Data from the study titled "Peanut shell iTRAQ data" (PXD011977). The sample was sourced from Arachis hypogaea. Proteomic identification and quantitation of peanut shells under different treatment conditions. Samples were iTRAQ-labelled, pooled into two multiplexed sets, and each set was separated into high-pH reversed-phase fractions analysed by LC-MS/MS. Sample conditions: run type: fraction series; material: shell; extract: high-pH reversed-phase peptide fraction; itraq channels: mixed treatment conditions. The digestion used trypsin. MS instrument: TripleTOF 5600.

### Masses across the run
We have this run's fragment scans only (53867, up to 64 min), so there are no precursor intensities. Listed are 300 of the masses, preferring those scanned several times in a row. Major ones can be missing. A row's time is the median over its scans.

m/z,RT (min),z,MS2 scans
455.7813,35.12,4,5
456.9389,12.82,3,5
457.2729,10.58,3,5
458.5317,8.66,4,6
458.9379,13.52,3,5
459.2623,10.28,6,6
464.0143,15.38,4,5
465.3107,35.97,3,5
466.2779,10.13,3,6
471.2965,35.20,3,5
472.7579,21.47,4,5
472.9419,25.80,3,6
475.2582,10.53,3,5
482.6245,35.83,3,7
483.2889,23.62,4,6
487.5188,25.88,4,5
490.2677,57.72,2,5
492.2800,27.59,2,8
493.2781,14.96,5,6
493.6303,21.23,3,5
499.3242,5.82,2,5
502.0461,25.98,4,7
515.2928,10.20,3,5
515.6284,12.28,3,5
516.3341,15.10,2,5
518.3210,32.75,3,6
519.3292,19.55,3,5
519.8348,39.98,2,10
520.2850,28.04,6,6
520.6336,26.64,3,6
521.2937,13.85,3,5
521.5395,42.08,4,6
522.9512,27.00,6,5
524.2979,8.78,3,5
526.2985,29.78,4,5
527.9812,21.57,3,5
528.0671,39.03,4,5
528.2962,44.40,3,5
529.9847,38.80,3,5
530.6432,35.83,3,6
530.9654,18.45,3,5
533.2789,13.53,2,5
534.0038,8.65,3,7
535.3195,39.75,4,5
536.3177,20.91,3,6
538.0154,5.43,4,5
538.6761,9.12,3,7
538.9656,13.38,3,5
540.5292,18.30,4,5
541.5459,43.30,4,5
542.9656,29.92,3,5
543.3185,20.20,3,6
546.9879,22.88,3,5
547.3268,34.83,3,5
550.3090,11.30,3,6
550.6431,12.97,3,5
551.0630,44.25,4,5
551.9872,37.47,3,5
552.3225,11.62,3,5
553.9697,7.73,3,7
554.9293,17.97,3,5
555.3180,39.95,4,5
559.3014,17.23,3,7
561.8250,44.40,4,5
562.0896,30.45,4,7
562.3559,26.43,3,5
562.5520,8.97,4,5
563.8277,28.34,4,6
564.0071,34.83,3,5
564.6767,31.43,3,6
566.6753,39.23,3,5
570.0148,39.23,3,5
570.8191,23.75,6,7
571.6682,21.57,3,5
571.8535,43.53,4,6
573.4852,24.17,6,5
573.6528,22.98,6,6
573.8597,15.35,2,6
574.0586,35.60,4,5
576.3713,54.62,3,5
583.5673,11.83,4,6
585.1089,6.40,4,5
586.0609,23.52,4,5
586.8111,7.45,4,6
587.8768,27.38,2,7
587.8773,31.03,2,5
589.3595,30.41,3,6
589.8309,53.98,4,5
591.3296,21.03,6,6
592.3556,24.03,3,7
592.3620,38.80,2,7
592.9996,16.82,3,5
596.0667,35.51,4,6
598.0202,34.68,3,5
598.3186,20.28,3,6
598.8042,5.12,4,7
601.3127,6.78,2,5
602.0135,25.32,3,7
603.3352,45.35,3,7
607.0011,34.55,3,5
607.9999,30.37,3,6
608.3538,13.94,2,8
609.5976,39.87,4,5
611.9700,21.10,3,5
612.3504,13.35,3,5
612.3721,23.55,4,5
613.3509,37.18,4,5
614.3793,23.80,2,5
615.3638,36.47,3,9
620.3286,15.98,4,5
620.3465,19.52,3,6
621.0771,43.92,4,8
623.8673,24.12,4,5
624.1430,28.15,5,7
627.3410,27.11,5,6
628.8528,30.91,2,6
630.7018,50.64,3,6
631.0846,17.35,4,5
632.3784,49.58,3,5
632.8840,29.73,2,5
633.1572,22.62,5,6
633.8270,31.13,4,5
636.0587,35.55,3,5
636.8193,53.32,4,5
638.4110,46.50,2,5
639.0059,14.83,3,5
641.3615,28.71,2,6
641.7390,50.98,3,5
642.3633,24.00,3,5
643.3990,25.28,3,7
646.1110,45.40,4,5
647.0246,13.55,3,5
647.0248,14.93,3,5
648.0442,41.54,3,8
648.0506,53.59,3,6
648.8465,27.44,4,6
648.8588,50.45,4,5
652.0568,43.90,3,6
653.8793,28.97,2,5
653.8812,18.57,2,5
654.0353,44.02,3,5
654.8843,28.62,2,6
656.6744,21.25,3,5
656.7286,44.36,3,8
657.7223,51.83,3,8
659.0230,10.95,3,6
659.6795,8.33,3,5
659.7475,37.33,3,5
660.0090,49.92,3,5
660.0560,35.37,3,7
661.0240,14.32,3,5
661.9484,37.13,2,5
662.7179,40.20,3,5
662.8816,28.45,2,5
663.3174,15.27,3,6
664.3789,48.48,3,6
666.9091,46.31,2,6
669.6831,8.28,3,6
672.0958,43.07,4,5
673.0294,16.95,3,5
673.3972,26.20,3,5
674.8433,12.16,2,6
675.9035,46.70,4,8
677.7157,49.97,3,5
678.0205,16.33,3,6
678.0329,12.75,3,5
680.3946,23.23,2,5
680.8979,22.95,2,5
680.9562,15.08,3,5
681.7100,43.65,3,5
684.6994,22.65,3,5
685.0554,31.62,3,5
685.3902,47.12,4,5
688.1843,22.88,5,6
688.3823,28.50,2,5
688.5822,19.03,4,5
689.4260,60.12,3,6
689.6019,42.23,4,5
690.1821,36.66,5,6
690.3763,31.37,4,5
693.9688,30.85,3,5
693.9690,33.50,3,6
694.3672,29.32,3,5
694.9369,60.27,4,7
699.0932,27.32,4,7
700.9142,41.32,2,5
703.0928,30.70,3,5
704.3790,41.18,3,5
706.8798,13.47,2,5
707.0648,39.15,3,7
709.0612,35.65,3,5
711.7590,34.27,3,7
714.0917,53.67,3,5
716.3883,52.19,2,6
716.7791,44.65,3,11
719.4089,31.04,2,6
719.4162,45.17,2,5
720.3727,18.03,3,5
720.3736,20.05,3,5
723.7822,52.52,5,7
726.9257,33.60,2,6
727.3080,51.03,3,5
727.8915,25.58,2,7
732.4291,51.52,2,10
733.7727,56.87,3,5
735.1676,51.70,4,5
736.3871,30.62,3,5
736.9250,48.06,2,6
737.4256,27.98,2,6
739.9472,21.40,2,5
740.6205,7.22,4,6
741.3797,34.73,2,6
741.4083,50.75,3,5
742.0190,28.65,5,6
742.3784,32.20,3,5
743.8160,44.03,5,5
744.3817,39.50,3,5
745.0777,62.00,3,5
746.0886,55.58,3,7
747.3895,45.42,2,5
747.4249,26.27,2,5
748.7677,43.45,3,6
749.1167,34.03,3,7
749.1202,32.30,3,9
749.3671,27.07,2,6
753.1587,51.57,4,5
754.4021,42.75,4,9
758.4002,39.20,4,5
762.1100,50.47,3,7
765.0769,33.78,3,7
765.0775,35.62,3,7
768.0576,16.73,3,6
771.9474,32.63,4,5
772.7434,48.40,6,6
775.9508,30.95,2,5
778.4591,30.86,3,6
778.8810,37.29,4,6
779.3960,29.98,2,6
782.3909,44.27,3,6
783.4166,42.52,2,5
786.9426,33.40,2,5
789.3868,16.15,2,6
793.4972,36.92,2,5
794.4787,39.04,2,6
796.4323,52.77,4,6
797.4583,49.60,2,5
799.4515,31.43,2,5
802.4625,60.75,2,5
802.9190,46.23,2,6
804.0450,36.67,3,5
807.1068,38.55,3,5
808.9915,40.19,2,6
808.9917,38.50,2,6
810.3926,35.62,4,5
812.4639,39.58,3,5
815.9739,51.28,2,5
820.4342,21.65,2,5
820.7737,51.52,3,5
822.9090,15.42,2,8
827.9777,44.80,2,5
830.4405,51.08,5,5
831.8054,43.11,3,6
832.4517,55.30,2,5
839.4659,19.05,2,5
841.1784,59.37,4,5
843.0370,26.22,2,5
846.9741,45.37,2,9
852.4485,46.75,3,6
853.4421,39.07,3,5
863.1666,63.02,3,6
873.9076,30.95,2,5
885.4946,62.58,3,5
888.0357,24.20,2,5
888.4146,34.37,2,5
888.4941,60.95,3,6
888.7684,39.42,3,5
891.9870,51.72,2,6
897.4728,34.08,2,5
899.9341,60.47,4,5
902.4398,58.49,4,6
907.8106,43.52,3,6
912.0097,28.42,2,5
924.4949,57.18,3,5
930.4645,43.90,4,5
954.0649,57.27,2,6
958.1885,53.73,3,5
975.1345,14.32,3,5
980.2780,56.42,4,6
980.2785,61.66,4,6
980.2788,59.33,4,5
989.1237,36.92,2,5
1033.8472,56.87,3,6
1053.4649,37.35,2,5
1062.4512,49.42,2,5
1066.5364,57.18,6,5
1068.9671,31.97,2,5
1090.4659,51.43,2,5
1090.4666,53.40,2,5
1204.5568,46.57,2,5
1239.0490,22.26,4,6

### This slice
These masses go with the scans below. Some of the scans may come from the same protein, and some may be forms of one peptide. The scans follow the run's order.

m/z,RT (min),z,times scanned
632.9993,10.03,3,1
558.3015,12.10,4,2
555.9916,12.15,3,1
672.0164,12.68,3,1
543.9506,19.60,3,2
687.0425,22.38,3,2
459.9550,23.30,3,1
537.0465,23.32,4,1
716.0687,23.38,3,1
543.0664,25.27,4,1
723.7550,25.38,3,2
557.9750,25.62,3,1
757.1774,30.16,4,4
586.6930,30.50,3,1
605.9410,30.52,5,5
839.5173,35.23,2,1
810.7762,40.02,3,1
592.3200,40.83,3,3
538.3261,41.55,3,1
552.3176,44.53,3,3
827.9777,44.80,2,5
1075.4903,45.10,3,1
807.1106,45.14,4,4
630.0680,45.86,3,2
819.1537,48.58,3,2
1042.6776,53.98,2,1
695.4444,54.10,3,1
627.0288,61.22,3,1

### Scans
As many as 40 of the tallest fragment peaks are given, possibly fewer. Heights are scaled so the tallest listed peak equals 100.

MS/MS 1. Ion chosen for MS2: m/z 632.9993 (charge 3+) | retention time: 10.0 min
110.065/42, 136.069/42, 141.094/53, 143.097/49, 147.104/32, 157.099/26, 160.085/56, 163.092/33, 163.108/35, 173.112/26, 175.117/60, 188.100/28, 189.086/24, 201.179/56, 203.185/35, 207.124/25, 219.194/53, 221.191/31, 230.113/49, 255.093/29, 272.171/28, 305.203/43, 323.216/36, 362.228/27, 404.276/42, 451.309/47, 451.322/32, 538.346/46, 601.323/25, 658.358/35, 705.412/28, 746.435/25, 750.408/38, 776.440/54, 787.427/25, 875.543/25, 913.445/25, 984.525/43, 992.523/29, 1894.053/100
Identified fragments: 451.322 is y(1) | 538.346 is y(2) | 984.525 is y(6) | 404.276 is b(1) | 913.445 is b(6)
Peptide call: [+304.2054]-VYSSGDAYPN[+0.9840]SK[+304.2054]
P(correct): 45%
Protein: Tripeptidyl-peptidase 2 (DS421_19g675770, A0A6B9VIA3), if the peptide is right

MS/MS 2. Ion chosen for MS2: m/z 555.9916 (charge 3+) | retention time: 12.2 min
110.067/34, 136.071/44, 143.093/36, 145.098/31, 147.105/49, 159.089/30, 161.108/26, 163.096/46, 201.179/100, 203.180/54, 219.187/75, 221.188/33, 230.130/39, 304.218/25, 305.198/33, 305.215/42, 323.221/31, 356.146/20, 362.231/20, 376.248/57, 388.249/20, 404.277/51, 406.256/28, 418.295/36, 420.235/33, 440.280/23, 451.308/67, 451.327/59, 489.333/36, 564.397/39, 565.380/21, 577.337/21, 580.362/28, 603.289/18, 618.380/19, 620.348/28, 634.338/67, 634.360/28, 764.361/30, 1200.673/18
Identified fragments: 451.327 is y(1) | 564.397 is y(2) | 406.256 is b(1) | 634.338 is b(3) | 305.215 is cleaved tag
Peptide call: [+304.2054]-TNNPEEIIK[+304.2054]
P(correct): 90%
Protein: Uncharacterized protein (Ahy_A03g015237, A0A445DZW6)

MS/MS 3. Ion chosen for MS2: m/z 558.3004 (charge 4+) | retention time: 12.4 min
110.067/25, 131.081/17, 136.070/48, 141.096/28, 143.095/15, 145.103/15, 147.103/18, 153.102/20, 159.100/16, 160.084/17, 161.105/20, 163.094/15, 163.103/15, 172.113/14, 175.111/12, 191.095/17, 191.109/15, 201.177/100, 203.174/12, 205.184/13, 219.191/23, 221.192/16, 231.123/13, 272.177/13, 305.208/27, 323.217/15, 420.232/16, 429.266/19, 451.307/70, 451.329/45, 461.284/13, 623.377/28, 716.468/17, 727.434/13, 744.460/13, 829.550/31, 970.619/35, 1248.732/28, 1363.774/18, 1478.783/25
Identified fragments: 623.377 is y(3) | 744.460 is b(4) | 970.619 is b(6) | 1248.732 is b(8) | 1363.774 is b(9) | 1478.783 is b(10) | 727.434 is b(4)-NH3
Peptide call: [+304.2054]-SRPVILYDDDEGDK[+304.2054]
P(correct): 90%
Protein: CBS domain-containing protein (Ahy_B08g089189, A0A444XX19)

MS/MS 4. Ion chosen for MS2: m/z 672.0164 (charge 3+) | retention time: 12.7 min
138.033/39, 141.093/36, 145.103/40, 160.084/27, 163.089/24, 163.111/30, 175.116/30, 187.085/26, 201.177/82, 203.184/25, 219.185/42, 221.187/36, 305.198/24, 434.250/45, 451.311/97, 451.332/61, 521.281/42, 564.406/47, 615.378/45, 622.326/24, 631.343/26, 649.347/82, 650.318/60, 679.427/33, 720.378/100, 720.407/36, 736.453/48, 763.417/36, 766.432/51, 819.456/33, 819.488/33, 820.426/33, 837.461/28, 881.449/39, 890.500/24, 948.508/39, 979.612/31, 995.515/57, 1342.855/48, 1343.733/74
Identified fragments: 175.116 is y(1) | 766.432 is y(7) | 881.449 is y(8) | 995.515 is y(9) | 434.250 is b(1) | 521.281 is b(2) | 650.318 is b(3) | 763.417 is b(4) | 820.426 is b(5) | 948.508 is b(6) | 622.326 is a(3)
Peptide call: [+304.2054]-ESEIGQANN[+0.9840]GGNLLHR
P(correct): 98%
Protein: non-specific serine/threonine protein kinase (Ahy_B03g067841, A0A445A7V6)

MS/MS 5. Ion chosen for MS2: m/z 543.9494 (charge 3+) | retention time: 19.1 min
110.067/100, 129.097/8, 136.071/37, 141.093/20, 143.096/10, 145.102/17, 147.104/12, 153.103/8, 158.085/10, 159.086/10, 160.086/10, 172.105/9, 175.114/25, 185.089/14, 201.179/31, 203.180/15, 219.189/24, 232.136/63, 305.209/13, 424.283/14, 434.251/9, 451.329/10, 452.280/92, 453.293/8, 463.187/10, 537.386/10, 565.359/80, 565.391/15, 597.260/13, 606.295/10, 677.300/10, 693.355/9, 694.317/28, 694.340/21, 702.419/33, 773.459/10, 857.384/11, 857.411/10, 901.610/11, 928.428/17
Identified fragments: 232.136 is y(2) | 597.260 is y(5) | 694.317 is y(6) | 857.384 is y(7) | 928.428 is y(8) | 452.280 is b(1) | 565.359 is b(2) | 702.419 is b(3) | 773.459 is b(4) | 677.300 is y(6)-NH3 | 424.283 is a(1)
Peptide call: [+304.2054]-FLHAYPSYDGR
P(correct): 99%
Protein: Tripeptidyl-peptidase 2 (DS421_19g675770, A0A6B9VIA3)

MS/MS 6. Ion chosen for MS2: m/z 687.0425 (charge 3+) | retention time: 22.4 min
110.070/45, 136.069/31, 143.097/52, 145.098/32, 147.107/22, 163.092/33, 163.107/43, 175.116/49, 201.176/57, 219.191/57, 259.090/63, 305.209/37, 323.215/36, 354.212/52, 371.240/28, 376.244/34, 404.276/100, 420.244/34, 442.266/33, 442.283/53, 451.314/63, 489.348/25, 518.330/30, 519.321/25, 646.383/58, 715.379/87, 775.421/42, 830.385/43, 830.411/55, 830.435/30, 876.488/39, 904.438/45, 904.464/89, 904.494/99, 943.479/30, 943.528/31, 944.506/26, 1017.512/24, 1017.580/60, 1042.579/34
Identified fragments: 175.116 is y(1) | 371.240 is y(3) | 442.283 is y(4) | 715.379 is y(7) | 830.411 is y(8) | 943.479 is y(9) | 404.276 is b(1) | 518.330 is b(2) | 646.383 is b(3) | 775.421 is b(4) | 904.464 is b(5) | 354.212 is y(3)-NH3
Peptide call: [+304.2054]-VNQEEIVLDGSEAPVR
P(correct): 99%
Protein: Tripeptidyl-peptidase 2 (DS421_19g675770, A0A6B9VIA3)

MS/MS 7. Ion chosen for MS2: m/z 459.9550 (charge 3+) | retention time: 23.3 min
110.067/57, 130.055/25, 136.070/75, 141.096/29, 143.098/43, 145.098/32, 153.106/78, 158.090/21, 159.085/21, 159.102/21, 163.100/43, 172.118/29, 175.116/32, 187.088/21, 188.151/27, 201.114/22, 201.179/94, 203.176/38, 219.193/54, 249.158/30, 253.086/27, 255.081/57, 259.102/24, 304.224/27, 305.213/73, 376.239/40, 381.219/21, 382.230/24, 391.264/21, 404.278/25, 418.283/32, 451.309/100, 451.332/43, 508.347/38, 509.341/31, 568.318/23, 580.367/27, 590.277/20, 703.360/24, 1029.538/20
Identified fragments: none
Peptide call: none found

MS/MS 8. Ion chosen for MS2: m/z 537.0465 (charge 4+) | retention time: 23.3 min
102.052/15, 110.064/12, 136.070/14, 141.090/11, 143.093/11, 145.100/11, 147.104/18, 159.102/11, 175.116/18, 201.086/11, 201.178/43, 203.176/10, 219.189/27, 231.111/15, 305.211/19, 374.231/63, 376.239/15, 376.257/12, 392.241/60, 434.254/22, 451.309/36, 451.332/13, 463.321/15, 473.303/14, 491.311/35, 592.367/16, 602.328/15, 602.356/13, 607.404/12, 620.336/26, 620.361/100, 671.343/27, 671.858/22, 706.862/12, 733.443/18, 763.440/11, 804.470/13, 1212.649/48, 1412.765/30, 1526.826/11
Identified fragments: 451.309 is y(1) | 607.404 is y(2) | 1212.649 is y(7) | 671.343 is y(8)++ | 706.862 is y(9)++ | 392.241 is b(1) | 491.311 is b(2) | 620.361 is b(3) | 733.443 is b(4) | 804.470 is b(5) | 473.303 is b(2)-H2O | 602.356 is b(3)-H2O | 463.321 is a(2) | 592.367 is a(3) | 201.086 is int. AE | 305.211 is cleaved tag
Peptide call: [+304.2054]-SVELAEFDEVDRK[+304.2054]
P(correct): 99%
Protein: Flavin-containing monooxygenase (Ahy_B06g080483, A0A444YI16)

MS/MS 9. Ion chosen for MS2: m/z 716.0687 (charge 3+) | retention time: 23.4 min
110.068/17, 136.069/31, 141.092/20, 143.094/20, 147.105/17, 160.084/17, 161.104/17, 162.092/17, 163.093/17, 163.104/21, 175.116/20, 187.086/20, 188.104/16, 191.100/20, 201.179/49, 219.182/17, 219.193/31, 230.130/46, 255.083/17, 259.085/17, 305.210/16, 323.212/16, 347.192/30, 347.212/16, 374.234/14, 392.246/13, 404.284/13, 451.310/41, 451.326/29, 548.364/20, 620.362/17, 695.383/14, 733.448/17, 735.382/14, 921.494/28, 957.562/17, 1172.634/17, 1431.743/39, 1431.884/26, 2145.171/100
Identified fragments: 451.326 is y(1) | 392.246 is b(1) | 620.362 is b(3) | 733.448 is b(4) | 2145.171 is parent | 305.210 is cleaved tag
Peptide call: [+304.2054]-SVELAEFDEVDRK[+304.2054] with an M+1 precursor
P(correct): 45%
Protein: Flavin-containing monooxygenase (Ahy_B06g080483, A0A444YI16), if the peptide is right

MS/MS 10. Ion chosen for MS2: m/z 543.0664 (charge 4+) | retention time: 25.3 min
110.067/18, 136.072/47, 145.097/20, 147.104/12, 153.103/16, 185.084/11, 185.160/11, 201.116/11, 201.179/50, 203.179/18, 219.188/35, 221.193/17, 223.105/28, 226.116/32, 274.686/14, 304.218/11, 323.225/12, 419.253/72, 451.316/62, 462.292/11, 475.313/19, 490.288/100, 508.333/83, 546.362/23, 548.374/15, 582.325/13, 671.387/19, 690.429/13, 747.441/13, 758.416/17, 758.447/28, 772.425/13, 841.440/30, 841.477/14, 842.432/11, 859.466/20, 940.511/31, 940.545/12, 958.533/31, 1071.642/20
Identified fragments: 451.316 is y(1) | 508.333 is y(2) | 758.447 is y(4) | 419.253 is b(1) | 490.288 is b(2) | 772.425 is b(5) | 859.466 is b(6) | 958.533 is b(7) | 841.440 is b(6)-H2O | 842.432 is b(6)-NH3 | 940.511 is b(7)-H2O | 462.292 is a(2) | 226.116 is int. PQ | 582.325 is int. PQGSVL
Peptide call: [+304.2054]-NAPQGSVLVGAISYGK[+304.2054]
P(correct): 99%
Protein: Tripeptidyl-peptidase 2 (DS421_19g675770, A0A6B9VIA3)

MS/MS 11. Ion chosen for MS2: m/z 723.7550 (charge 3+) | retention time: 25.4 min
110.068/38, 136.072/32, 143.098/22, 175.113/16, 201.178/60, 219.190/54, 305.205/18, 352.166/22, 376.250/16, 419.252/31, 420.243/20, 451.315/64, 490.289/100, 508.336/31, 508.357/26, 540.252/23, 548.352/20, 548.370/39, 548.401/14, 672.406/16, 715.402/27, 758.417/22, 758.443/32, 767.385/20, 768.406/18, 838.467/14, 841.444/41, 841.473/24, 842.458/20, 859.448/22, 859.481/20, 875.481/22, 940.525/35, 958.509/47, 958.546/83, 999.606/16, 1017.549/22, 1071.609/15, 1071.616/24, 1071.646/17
The same neutral mass as scan 10, in a different charge state and at about the same time. Shared peaks include that scan's b(1), b(2), b(6), y(1), y(2) and y(4).
Identified fragments: 451.315 is y(1) | 508.336 is y(2) | 758.443 is y(4) | 419.252 is b(1) | 490.289 is b(2) | 715.402 is b(4) | 859.448 is b(6) | 958.509 is b(7) | 1071.609 is b(8) | 841.444 is b(6)-H2O | 940.525 is b(7)-H2O | 136.072 is Y immonium
Peptide call: [+304.2054]-NAPQGSVLVGAISYGK[+304.2054]
P(correct): 99%
Protein: Tripeptidyl-peptidase 2 (DS421_19g675770, A0A6B9VIA3)

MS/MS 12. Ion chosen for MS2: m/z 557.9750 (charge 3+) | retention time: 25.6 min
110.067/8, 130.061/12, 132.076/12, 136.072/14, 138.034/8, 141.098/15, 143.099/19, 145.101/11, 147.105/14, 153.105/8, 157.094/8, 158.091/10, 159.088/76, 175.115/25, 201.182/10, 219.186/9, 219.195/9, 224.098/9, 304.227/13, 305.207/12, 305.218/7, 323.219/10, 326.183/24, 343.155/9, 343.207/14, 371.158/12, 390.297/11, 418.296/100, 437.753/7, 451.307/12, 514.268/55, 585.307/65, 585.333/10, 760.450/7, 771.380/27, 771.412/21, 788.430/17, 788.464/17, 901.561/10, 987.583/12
Identified fragments: 175.115 is y(1) | 343.207 is y(3) | 514.268 is y(5) | 585.307 is y(6) | 771.380 is y(7) | 418.296 is b(1) | 788.430 is b(5) | 158.091 is y(1)-NH3 | 326.183 is y(3)-NH3 | 390.297 is a(1) | 159.088 is W immonium | 305.207 is cleaved tag
Peptide call: [+304.2054]-IPSGELWAGNPAR
P(correct): 99%
Protein: Uncharacterized protein (Ahy_B03g064011, A0A444ZYG1)

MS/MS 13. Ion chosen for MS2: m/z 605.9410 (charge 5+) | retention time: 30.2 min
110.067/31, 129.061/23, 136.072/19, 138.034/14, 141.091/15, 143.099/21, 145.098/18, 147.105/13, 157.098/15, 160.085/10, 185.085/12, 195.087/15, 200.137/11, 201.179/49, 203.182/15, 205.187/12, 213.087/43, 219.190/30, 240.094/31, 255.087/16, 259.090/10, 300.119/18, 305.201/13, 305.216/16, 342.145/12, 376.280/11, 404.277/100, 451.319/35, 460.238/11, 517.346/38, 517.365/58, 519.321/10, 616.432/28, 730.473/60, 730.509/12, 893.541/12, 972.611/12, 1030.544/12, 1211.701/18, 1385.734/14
Identified fragments: 451.319 is y(1) | 1030.544 is y(6) | 1385.734 is y(10) | 404.277 is b(1) | 517.365 is b(2) | 616.432 is b(3) | 730.473 is b(4) | 972.611 is b(6) | 1211.701 is b(8)-NH3 | 376.280 is a(1) | 300.119 is int. SPD
Peptide call: [+304.2054]-VLVNIEQQSPDIAQGVHGHM[+15.9949]TK[+304.2054]
P(correct): 20%
Other candidates: [+304.2054]-VLVNIEQQSPDIAQGVHGHFTK[+304.2054] (confidence 10%)
Protein: a variant or close relative of S-adenosylmethionine synthase (Ahy_B06g080772, A0A444YIX8), if the peptide is right

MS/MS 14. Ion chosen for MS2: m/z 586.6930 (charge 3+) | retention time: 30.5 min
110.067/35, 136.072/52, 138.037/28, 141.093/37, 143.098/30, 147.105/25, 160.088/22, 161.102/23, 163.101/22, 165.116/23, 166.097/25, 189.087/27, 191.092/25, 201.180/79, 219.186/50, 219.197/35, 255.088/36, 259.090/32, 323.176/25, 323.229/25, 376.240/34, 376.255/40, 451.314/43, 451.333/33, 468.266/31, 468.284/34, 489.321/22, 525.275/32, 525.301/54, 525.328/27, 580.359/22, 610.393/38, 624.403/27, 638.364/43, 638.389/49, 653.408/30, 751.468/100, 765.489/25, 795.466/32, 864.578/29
Identified fragments: 451.314 is y(1) | 580.359 is y(2) | 795.466 is y(4) | 468.284 is b(1) | 525.301 is b(2) | 638.389 is b(3) | 751.468 is b(4) | 610.393 is a(3)
Peptide call: [+304.2054]-YGILLVTNEK[+304.2054]
P(correct): 99%
Protein: Tripeptidyl-peptidase 2 (DS421_19g675770, A0A6B9VIA3)

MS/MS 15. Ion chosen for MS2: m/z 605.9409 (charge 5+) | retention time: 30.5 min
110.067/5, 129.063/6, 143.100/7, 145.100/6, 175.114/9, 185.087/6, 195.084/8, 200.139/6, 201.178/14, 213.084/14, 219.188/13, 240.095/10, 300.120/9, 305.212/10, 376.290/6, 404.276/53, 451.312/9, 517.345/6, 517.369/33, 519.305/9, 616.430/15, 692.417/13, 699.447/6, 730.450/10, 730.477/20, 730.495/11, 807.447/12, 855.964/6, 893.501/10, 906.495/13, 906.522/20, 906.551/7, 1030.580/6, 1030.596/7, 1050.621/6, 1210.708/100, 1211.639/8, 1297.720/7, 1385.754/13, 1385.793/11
Identified fragments: 451.312 is y(1) | 699.447 is y(3) | 893.501 is y(5) | 1030.580 is y(6) | 1385.754 is y(10) | 807.447 is y(12)++ | 855.964 is y(13)++ | 404.276 is b(1) | 517.369 is b(2) | 616.430 is b(3) | 730.477 is b(4) | 1210.708 is b(8)-H2O | 1297.720 is b(9)-H2O | 376.290 is a(1) | 300.120 is int. SPD | 305.212 is cleaved tag
Peptide call: [+304.2054]-VLVNIEQQSPDIAQGVHGHFTK[+304.2054]
P(correct): 99%
Protein: S-adenosylmethionine synthase (Ahy_B06g080772, A0A444YIX8)

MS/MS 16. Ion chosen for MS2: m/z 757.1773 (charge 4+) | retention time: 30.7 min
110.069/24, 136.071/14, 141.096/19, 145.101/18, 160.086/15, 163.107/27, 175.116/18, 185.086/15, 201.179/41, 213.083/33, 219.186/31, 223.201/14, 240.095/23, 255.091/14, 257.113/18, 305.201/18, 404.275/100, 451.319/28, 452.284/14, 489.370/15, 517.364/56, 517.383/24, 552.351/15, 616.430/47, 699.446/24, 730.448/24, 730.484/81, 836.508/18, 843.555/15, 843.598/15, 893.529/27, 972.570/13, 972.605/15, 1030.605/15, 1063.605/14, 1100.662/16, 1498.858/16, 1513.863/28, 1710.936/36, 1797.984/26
Same neutral mass as scan 15, in a different charge state and at about the same time. The peaks in common include that scan's b(1), b(2), b(3), b(4), y(1) and y(3).
Identified fragments: 451.319 is y(1) | 699.446 is y(3) | 836.508 is y(4) | 893.529 is y(5) | 1498.858 is y(11) | 1710.936 is y(13) | 1797.984 is y(14) | 404.275 is b(1) | 517.364 is b(2) | 616.430 is b(3) | 730.484 is b(4) | 843.555 is b(5) | 972.605 is b(6) | 1100.662 is b(7) | 489.370 is a(2) | 110.069 is H immonium
Peptide call: [+304.2054]-VLVNIEQQSPDIAQGVHGHFTK[+304.2054]
P(correct): 99%
Protein: S-adenosylmethionine synthase (Ahy_B06g080772, A0A444YIX8)

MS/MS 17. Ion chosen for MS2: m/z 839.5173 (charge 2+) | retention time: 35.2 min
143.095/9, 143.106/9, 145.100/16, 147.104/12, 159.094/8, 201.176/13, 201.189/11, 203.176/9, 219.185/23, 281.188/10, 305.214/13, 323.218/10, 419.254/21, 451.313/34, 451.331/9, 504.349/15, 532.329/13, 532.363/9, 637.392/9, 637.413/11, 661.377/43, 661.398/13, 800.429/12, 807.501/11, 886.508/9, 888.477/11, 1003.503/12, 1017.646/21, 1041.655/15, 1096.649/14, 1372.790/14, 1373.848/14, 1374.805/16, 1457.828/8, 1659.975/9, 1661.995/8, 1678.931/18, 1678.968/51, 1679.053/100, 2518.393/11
Identified fragments: 451.313 is y(1) | 637.392 is y(2) | 807.501 is y(4) | 1017.646 is y(6) | 419.254 is b(1) | 661.377 is b(3) | 504.349 is a(2) | 159.094 is W immonium | 305.214 is cleaved tag
Peptide call: [+304.2054]-NLEPLGLWK[+304.2054]
P(correct): 99%
Protein: Ethanolamine-phosphate cytidylyltransferase (PECT, A0A0R4VP56)

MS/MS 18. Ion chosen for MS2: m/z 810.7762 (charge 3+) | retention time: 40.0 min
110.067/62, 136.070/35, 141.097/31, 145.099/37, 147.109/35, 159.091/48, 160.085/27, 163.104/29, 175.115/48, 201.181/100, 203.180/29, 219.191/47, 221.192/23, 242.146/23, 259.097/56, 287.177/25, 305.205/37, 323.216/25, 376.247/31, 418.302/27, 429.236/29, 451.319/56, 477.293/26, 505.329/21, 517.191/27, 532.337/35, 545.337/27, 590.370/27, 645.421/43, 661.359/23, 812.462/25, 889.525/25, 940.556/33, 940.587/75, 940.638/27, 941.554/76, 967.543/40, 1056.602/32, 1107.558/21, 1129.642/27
Identified fragments: none
Peptide call: unassigned

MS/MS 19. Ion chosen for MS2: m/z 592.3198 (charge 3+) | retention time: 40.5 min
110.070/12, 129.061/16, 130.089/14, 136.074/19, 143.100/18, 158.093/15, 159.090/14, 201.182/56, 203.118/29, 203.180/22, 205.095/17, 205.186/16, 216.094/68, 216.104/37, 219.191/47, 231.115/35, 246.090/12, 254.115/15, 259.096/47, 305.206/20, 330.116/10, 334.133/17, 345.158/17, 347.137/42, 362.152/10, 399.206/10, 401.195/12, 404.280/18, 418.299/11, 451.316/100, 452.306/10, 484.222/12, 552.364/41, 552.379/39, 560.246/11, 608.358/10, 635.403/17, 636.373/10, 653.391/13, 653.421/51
Identified fragments: 451.316 is y(1) | 552.364 is y(2) | 347.137 is b(3) | 635.403 is y(3)-H2O | 345.158 is int. NMV | 362.152 is int. MVM
Peptide call: TNMVMVFGEITTK[+304.2054]
P(correct): 90%
Protein: S-adenosylmethionine synthase (Ahy_B06g080772, A0A444YIX8)

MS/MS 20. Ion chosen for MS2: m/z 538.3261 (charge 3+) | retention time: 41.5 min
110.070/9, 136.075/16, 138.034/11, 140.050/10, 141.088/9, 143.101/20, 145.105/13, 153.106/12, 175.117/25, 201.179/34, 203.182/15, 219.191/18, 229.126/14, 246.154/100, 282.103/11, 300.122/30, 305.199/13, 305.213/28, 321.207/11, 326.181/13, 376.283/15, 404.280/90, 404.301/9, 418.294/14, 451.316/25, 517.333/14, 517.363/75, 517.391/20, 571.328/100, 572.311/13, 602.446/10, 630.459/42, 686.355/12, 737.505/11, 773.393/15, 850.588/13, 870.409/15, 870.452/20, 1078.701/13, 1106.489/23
Identified fragments: 175.117 is y(1) | 246.154 is y(2) | 571.328 is y(5) | 686.355 is y(6) | 773.393 is y(7) | 404.280 is b(1) | 517.363 is b(2) | 630.459 is b(3) | 229.126 is y(2)-NH3 | 376.283 is a(1) | 602.446 is a(3) | 300.122 is int. PSD | 305.213 is cleaved tag
Peptide call: [+304.2054]-VLLLPSDPLDAR
P(correct): 99%
Protein: Prokaryotic-type class I peptide chain release factors domain-containing protein (Ahy_B06g080516, A0A444YIB1)

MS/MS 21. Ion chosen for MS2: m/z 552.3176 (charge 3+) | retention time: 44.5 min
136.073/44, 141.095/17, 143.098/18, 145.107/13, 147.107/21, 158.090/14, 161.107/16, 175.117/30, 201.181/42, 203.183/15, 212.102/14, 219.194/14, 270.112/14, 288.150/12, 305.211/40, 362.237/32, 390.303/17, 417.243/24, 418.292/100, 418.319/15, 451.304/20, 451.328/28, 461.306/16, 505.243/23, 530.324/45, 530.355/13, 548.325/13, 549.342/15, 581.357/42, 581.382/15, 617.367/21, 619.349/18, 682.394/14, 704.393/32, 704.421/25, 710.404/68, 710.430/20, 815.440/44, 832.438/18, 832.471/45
Identified fragments: 175.117 is y(1) | 417.243 is y(3) | 530.324 is y(4) | 617.367 is y(5) | 704.393 is y(6) | 832.438 is y(7) | 418.292 is b(1) | 581.357 is b(2) | 710.404 is b(3) | 158.090 is y(1)-NH3 | 815.440 is y(7)-NH3 | 390.303 is a(1) | 682.394 is a(3) | 136.073 is Y immonium | 305.211 is cleaved tag
Peptide call: [+304.2054]-LYEIQSSLLER
P(correct): 99%
Protein: proline--tRNA ligase (Ahy_A07g032442, A0A445C6W4)

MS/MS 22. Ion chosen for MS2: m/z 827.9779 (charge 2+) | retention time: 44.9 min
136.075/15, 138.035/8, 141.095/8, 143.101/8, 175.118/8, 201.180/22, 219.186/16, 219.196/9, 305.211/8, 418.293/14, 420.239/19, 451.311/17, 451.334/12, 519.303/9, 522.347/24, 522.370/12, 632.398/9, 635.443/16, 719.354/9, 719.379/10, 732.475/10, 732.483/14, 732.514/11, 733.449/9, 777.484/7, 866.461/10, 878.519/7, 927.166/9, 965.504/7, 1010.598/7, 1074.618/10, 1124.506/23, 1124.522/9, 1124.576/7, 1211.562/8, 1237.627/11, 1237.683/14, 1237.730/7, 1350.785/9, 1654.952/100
Identified fragments: 175.118 is y(1) | 1237.627 is y(10) | 418.293 is b(1) | 136.075 is Y immonium | 305.211 is cleaved tag
Peptide call: [+304.2054]-LYEIQSSLLER
P(correct): 60%
Other candidates: [+304.2054]-DVLNNC[+57.0215]IAK[+304.2054] (confidence 20%)
The evidence is split between these peptides.
Protein: proline--tRNA ligase (Ahy_A07g032442, A0A445C6W4), if the peptide is right

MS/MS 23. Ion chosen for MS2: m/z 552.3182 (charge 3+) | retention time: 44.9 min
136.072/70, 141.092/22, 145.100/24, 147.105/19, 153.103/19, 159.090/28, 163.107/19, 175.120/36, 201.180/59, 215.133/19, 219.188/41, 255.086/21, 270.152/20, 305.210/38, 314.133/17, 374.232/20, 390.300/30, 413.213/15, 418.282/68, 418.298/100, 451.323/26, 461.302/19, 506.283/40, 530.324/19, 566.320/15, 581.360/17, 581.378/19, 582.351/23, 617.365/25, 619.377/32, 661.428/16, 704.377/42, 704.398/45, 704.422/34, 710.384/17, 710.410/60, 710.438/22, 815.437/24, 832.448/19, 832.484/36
Same precursor as scan 21 and at about the same time. The peaks in common include scan 21's b(1), b(2), b(3), y(1), y(4), y(5), y(6) and y(7).
Identified fragments: 175.120 is y(1) | 530.324 is y(4) | 617.365 is y(5) | 704.398 is y(6) | 832.448 is y(7) | 418.298 is b(1) | 581.360 is b(2) | 710.410 is b(3) | 815.437 is y(7)-NH3 | 390.300 is a(1)
Peptide call: [+304.2054]-LYEIQSSLLER
P(correct): 99%
Protein: proline--tRNA ligase (Ahy_A07g032442, A0A445C6W4)

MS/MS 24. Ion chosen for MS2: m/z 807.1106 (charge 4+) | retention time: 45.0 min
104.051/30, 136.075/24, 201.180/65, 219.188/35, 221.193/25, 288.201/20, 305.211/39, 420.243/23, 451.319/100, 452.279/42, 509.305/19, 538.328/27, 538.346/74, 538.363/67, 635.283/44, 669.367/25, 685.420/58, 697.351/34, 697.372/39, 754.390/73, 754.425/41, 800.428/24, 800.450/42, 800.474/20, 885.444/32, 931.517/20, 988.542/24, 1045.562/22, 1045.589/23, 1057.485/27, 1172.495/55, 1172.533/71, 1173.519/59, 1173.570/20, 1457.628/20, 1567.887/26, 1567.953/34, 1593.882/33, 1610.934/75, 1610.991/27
Identified fragments: 451.319 is y(1) | 538.346 is y(2) | 685.420 is y(3) | 800.450 is y(4) | 452.279 is b(1) | 509.305 is b(2) | 697.372 is b(4) | 754.390 is b(5) | 885.444 is b(6) | 1057.485 is b(8) | 1172.495 is b(9) | 1457.628 is b(12) | 538.328 is a(3) | 104.051 is M immonium
Peptide call: [+304.2054]-FGGMGMGDDPMGAMGAMGGM[+15.9949]GGMDFSK[+304.2054] with an M+1 precursor
P(correct): 30%
Other candidates: [+304.2054]-FGGMGMGDDPMGAMGAM[+15.9949]GGMGGMDFSK[+304.2054] with an M+1 precursor (confidence 20%); [+304.2054]-FGGMGMGDDPMGAM[+15.9949]GAMGGMGGMDFSK[+304.2054] with an M+1 precursor (confidence 20%); [+304.2054]-FGGMGMGDDPMGAMGAMGGMGGM[+15.9949]DFSK[+304.2054] with an M+1 precursor (confidence 15%)
The doubt is over which residue is modified.
Protein: Co-chaperone protein p23 (Ahy_A06g027034, A0A445CMF2)

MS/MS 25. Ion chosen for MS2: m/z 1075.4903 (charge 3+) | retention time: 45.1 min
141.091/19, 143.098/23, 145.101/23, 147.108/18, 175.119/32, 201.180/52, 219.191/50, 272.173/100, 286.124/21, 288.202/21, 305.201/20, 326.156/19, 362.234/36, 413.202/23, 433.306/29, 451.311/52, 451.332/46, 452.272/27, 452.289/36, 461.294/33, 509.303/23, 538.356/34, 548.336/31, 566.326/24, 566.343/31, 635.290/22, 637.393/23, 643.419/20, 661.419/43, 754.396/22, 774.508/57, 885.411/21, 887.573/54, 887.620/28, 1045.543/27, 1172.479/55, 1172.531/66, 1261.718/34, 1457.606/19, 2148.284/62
Identified fragments: 451.311 is y(1) | 538.356 is y(2) | 1045.543 is y(7) | 452.289 is b(1) | 509.303 is b(2) | 566.326 is b(3) | 754.396 is b(5) | 885.411 is b(6) | 1172.479 is b(9) | 1457.606 is b(12) | 433.306 is y(1)-H2O | 286.124 is int. PMG
Peptide call: [+304.2054]-FGGMGMGDDPMGAMGAM[+15.9949]GGMGGMDFSK[+304.2054]
P(correct): 30%
Other candidates: [+304.2054]-FGGMGMGDDPMGAMGAMGGM[+15.9949]GGMDFSK[+304.2054] (confidence 25%); [+304.2054]-FGGMGMGDDPMGAM[+15.9949]GAMGGMGGMDFSK[+304.2054] (confidence 20%)
The doubt is over which residue is modified.
Protein: Co-chaperone protein p23 (Ahy_A06g027034, A0A445CMF2), if the peptide is right

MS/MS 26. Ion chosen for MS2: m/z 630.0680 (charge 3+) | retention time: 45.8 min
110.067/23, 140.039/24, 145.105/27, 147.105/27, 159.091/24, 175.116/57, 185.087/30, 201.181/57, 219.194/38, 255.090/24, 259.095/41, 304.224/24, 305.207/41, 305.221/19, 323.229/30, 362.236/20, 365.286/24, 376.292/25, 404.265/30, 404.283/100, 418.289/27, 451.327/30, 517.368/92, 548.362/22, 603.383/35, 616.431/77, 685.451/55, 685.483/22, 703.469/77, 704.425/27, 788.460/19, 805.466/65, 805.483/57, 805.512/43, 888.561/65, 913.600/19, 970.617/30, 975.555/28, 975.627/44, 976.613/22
Identified fragments: 175.116 is y(1) | 603.383 is y(5) | 704.425 is y(6) | 805.483 is y(7) | 404.283 is b(1) | 517.368 is b(2) | 616.431 is b(3) | 703.469 is b(4) | 913.600 is b(6) | 970.617 is b(7) | 788.460 is y(7)-NH3 | 685.451 is b(4)-H2O | 376.292 is a(1)
Peptide call: [+304.2054]-VLVSPLGITTTTIIR
P(correct): 99%
Protein: Ethanolamine-phosphate cytidylyltransferase (PECT, A0A0R4VP56)

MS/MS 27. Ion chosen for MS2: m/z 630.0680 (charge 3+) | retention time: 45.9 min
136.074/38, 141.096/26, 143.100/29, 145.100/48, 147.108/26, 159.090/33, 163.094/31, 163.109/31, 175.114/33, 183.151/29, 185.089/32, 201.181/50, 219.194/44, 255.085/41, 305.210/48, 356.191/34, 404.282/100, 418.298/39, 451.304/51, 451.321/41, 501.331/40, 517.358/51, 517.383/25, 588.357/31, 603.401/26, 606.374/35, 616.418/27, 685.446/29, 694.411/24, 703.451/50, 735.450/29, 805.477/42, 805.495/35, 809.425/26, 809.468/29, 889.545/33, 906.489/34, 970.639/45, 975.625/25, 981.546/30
The same precursor as scan 26 and at about the same time. Shared peaks include that scan's b(1), b(2), b(7) and y(7).
Identified fragments: 805.477 is y(7) | 404.282 is b(1) | 517.358 is b(2) | 970.639 is b(7) | 685.446 is b(4)-H2O
Peptide call: [+304.2054]-VLVSPLGITTTTIIR
P(correct): 90%
Protein: Ethanolamine-phosphate cytidylyltransferase (PECT, A0A0R4VP56)

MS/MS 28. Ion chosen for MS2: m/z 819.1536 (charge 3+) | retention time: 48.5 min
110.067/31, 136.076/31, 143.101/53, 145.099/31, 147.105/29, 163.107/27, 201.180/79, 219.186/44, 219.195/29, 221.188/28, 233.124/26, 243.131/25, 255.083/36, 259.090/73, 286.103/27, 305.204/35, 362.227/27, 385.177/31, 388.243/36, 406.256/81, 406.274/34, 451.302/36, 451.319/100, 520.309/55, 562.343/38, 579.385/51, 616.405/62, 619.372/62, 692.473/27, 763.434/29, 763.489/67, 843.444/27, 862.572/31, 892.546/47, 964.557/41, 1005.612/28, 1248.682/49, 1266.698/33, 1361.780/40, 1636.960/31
Identified fragments: 451.319 is y(1) | 579.385 is y(2) | 692.473 is y(3) | 763.489 is y(4) | 892.546 is y(5) | 1005.612 is y(6) | 406.256 is b(1) | 616.405 is b(3) | 1266.698 is b(9) | 562.343 is y(2)-NH3 | 1248.682 is b(9)-H2O | 1361.780 is b(10)-H2O
Peptide call: [+304.2054]-TPIFVTSDTLAIEALQK[+304.2054]
P(correct): 99%
Protein: CBS domain-containing protein (Ahy_B08g089189, A0A444XX19)

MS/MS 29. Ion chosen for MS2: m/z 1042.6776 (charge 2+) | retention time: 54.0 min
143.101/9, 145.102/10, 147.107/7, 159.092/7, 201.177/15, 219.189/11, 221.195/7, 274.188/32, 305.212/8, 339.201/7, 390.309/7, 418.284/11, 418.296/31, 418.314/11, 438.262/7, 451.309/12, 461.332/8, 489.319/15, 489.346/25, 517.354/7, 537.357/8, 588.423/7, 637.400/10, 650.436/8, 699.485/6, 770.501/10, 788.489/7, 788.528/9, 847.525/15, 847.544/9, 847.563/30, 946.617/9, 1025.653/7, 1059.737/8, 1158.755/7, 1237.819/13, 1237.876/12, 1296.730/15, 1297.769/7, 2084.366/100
Identified fragments: 637.400 is y(2) | 847.525 is y(4) | 946.617 is y(5) | 1158.755 is y(7) | 418.296 is b(1) | 1025.653 is b(7) | 1237.819 is b(9) | 390.309 is a(1) | 461.332 is a(2) | 339.201 is int. PIQ | 159.092 is W immonium | 305.212 is cleaved tag
Peptide call: [+304.2054]-LAPIQVVIVPIWK[+304.2054]
P(correct): 99%
Protein: proline--tRNA ligase (Ahy_A07g032442, A0A445C6W4)

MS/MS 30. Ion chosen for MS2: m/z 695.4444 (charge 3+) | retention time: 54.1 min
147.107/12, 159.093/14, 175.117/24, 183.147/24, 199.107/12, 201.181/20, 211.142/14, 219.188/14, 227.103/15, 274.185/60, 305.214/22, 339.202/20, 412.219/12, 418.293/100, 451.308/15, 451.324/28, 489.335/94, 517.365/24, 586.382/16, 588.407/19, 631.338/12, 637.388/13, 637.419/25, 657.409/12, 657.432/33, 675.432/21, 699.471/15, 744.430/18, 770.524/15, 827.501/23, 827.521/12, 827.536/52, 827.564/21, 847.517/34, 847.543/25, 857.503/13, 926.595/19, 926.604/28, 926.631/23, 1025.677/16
Same neutral mass as scan 29, at another charge and at about the same time. The peaks in common include that scan's b(1), y(2) and y(4).
Identified fragments: 451.324 is y(1) | 637.388 is y(2) | 847.543 is y(4) | 418.293 is b(1) | 489.335 is b(2) | 586.382 is b(3) | 699.471 is b(4) | 827.536 is b(5) | 926.595 is b(6) | 1025.677 is b(7) | 339.202 is int. PIQ | 159.093 is W immonium | 305.214 is cleaved tag
Peptide call: [+304.2054]-LAPIQVVIVPIWK[+304.2054]
P(correct): 90%
Protein: proline--tRNA ligase (Ahy_A07g032442, A0A445C6W4)

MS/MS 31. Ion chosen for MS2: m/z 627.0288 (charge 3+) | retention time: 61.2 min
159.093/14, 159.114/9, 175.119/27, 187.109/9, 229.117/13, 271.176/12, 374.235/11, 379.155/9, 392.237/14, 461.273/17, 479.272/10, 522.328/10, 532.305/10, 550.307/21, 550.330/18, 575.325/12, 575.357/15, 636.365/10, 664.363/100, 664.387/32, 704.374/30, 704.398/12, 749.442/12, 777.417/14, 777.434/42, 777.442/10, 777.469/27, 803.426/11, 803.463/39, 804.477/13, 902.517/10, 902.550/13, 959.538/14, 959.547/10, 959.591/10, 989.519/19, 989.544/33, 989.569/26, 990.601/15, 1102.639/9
Identified fragments: 175.119 is y(1) | 575.325 is y(4) | 704.374 is y(5) | 803.426 is y(6) | 902.517 is y(7) | 989.544 is y(8) | 1102.639 is y(9) | 392.237 is b(1) | 479.272 is b(2) | 550.307 is b(3) | 664.363 is b(4) | 777.442 is b(5) | 271.176 is y(2)-NH3 | 461.273 is b(2)-H2O | 532.305 is b(3)-H2O | 959.547 is b(7)-H2O | 522.328 is a(3) | 636.365 is a(4) | 749.442 is a(5) | 159.114 is int. SV-CO | 187.109 is int. SV | 229.117 is int. VE | 159.093 is W immonium
Peptide call: [+304.2054]-SSANLLSVVETWLR
P(correct): 99%
Protein: ABC transporter domain-containing protein (Ahy_B02g058677, A0A445AF30)

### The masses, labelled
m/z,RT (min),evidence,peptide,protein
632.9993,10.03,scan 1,[+304.2054]-VYSSGDAYPN[+0.9840]SK[+304.2054] (only a guess),"Tripeptidyl-peptidase 2 (A0A6B9VIA3), if the peptide is right"
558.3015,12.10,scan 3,[+304.2054]-SRPVILYDDDEGDK[+304.2054],CBS domain-containing protein (A0A444XX19)
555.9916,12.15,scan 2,[+304.2054]-TNNPEEIIK[+304.2054],Uncharacterized protein (A0A445DZW6)
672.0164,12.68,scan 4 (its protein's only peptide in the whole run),[+304.2054]-ESEIGQANN[+0.9840]GGNLLHR,non-specific serine/threonine protein kinase (A0A445A7V6) (rests on one peptide)
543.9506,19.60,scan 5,[+304.2054]-FLHAYPSYDGR,Tripeptidyl-peptidase 2 (A0A6B9VIA3)
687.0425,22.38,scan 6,[+304.2054]-VNQEEIVLDGSEAPVR,Tripeptidyl-peptidase 2 (A0A6B9VIA3)
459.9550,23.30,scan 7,not assigned,-
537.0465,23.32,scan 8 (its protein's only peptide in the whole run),[+304.2054]-SVELAEFDEVDRK[+304.2054],Flavin-containing monooxygenase (A0A444YI16) (rests on one peptide)
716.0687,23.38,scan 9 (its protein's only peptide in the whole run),[+304.2054]-SVELAEFDEVDRK[+304.2054] with an M+1 precursor (only a guess),"Flavin-containing monooxygenase (A0A444YI16), if the peptide is right (rests on one peptide)"
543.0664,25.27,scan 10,[+304.2054]-NAPQGSVLVGAISYGK[+304.2054],Tripeptidyl-peptidase 2 (A0A6B9VIA3)
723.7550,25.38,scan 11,[+304.2054]-NAPQGSVLVGAISYGK[+304.2054],Tripeptidyl-peptidase 2 (A0A6B9VIA3)
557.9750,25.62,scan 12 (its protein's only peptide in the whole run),[+304.2054]-IPSGELWAGNPAR,Uncharacterized protein (A0A444ZYG1) (rests on one peptide)
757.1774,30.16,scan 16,[+304.2054]-VLVNIEQQSPDIAQGVHGHFTK[+304.2054],S-adenosylmethionine synthase (A0A444YIX8)
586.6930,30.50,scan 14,[+304.2054]-YGILLVTNEK[+304.2054],Tripeptidyl-peptidase 2 (A0A6B9VIA3)
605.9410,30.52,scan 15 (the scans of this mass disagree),[+304.2054]-VLVNIEQQSPDIAQGVHGHFTK[+304.2054],S-adenosylmethionine synthase (A0A444YIX8)
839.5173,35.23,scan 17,[+304.2054]-NLEPLGLWK[+304.2054],PECT
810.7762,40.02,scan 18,not assigned,-
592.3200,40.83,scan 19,TNMVMVFGEITTK[+304.2054],S-adenosylmethionine synthase (A0A444YIX8)
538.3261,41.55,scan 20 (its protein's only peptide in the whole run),[+304.2054]-VLLLPSDPLDAR,Prokaryotic-type class I peptide chain release factors domain-containing protein (A0A444YIB1) (rests on one peptide)
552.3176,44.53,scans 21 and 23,[+304.2054]-LYEIQSSLLER,proline--tRNA ligase (A0A445C6W4)
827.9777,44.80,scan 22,[+304.2054]-LYEIQSSLLER (uncertain),"proline--tRNA ligase (A0A445C6W4), if the peptide is right"
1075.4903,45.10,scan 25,[+304.2054]-FGGMGMGDDPMGAMGAM[+15.9949]GGMGGMDFSK[+304.2054] (only a guess),"Co-chaperone protein p23 (A0A445CMF2), if the peptide is right"
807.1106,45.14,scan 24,[+304.2054]-FGGMGMGDDPMGAMGAMGGM[+15.9949]GGMDFSK[+304.2054] with an M+1 precursor (site uncertain),Co-chaperone protein p23 (A0A445CMF2)
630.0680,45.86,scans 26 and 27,[+304.2054]-VLVSPLGITTTTIIR,PECT
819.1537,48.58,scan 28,[+304.2054]-TPIFVTSDTLAIEALQK[+304.2054],CBS domain-containing protein (A0A444XX19)
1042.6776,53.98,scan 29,[+304.2054]-LAPIQVVIVPIWK[+304.2054],proline--tRNA ligase (A0A445C6W4)
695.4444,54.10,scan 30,[+304.2054]-LAPIQVVIVPIWK[+304.2054],proline--tRNA ligase (A0A445C6W4)
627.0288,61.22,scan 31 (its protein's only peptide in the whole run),[+304.2054]-SSANLLSVVETWLR,ABC transporter domain-containing protein (A0A445AF30) (rests on one peptide)

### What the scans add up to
- Scans 3 and 28: 2 peptides of CBS domain-containing protein (Ahy_B08g089189, A0A444XX19). These scans cover residues 122-138 and 469-482 of its 569 residues.
- Scans 5, 6, 10, 11 and 14: 4 peptides of Tripeptidyl-peptidase 2 (DS421_19g675770, A0A6B9VIA3). These scans cover residues 127-137, 877-892, 1083-1098 and 1316-1325 of its 1387 residues. Scan 1 may belong here too.
- Scans 15, 16 and 19: 2 peptides of S-adenosylmethionine synthase (Ahy_B06g080772, A0A444YIX8). These scans cover residues 50-62 and 94-115 of its 394 residues. Scan 13 may belong here too.
- Scans 17, 26 and 27: 2 peptides of Ethanolamine-phosphate cytidylyltransferase (PECT, A0A0R4VP56). These scans cover residues 45-53 and 375-389 of its 422 residues.
- Scans 21, 23, 29 and 30: 2 peptides of proline--tRNA ligase (Ahy_A07g032442, A0A445C6W4). These scans cover residues 348-360 and 456-466 of its 547 residues. Scan 22 may belong here too.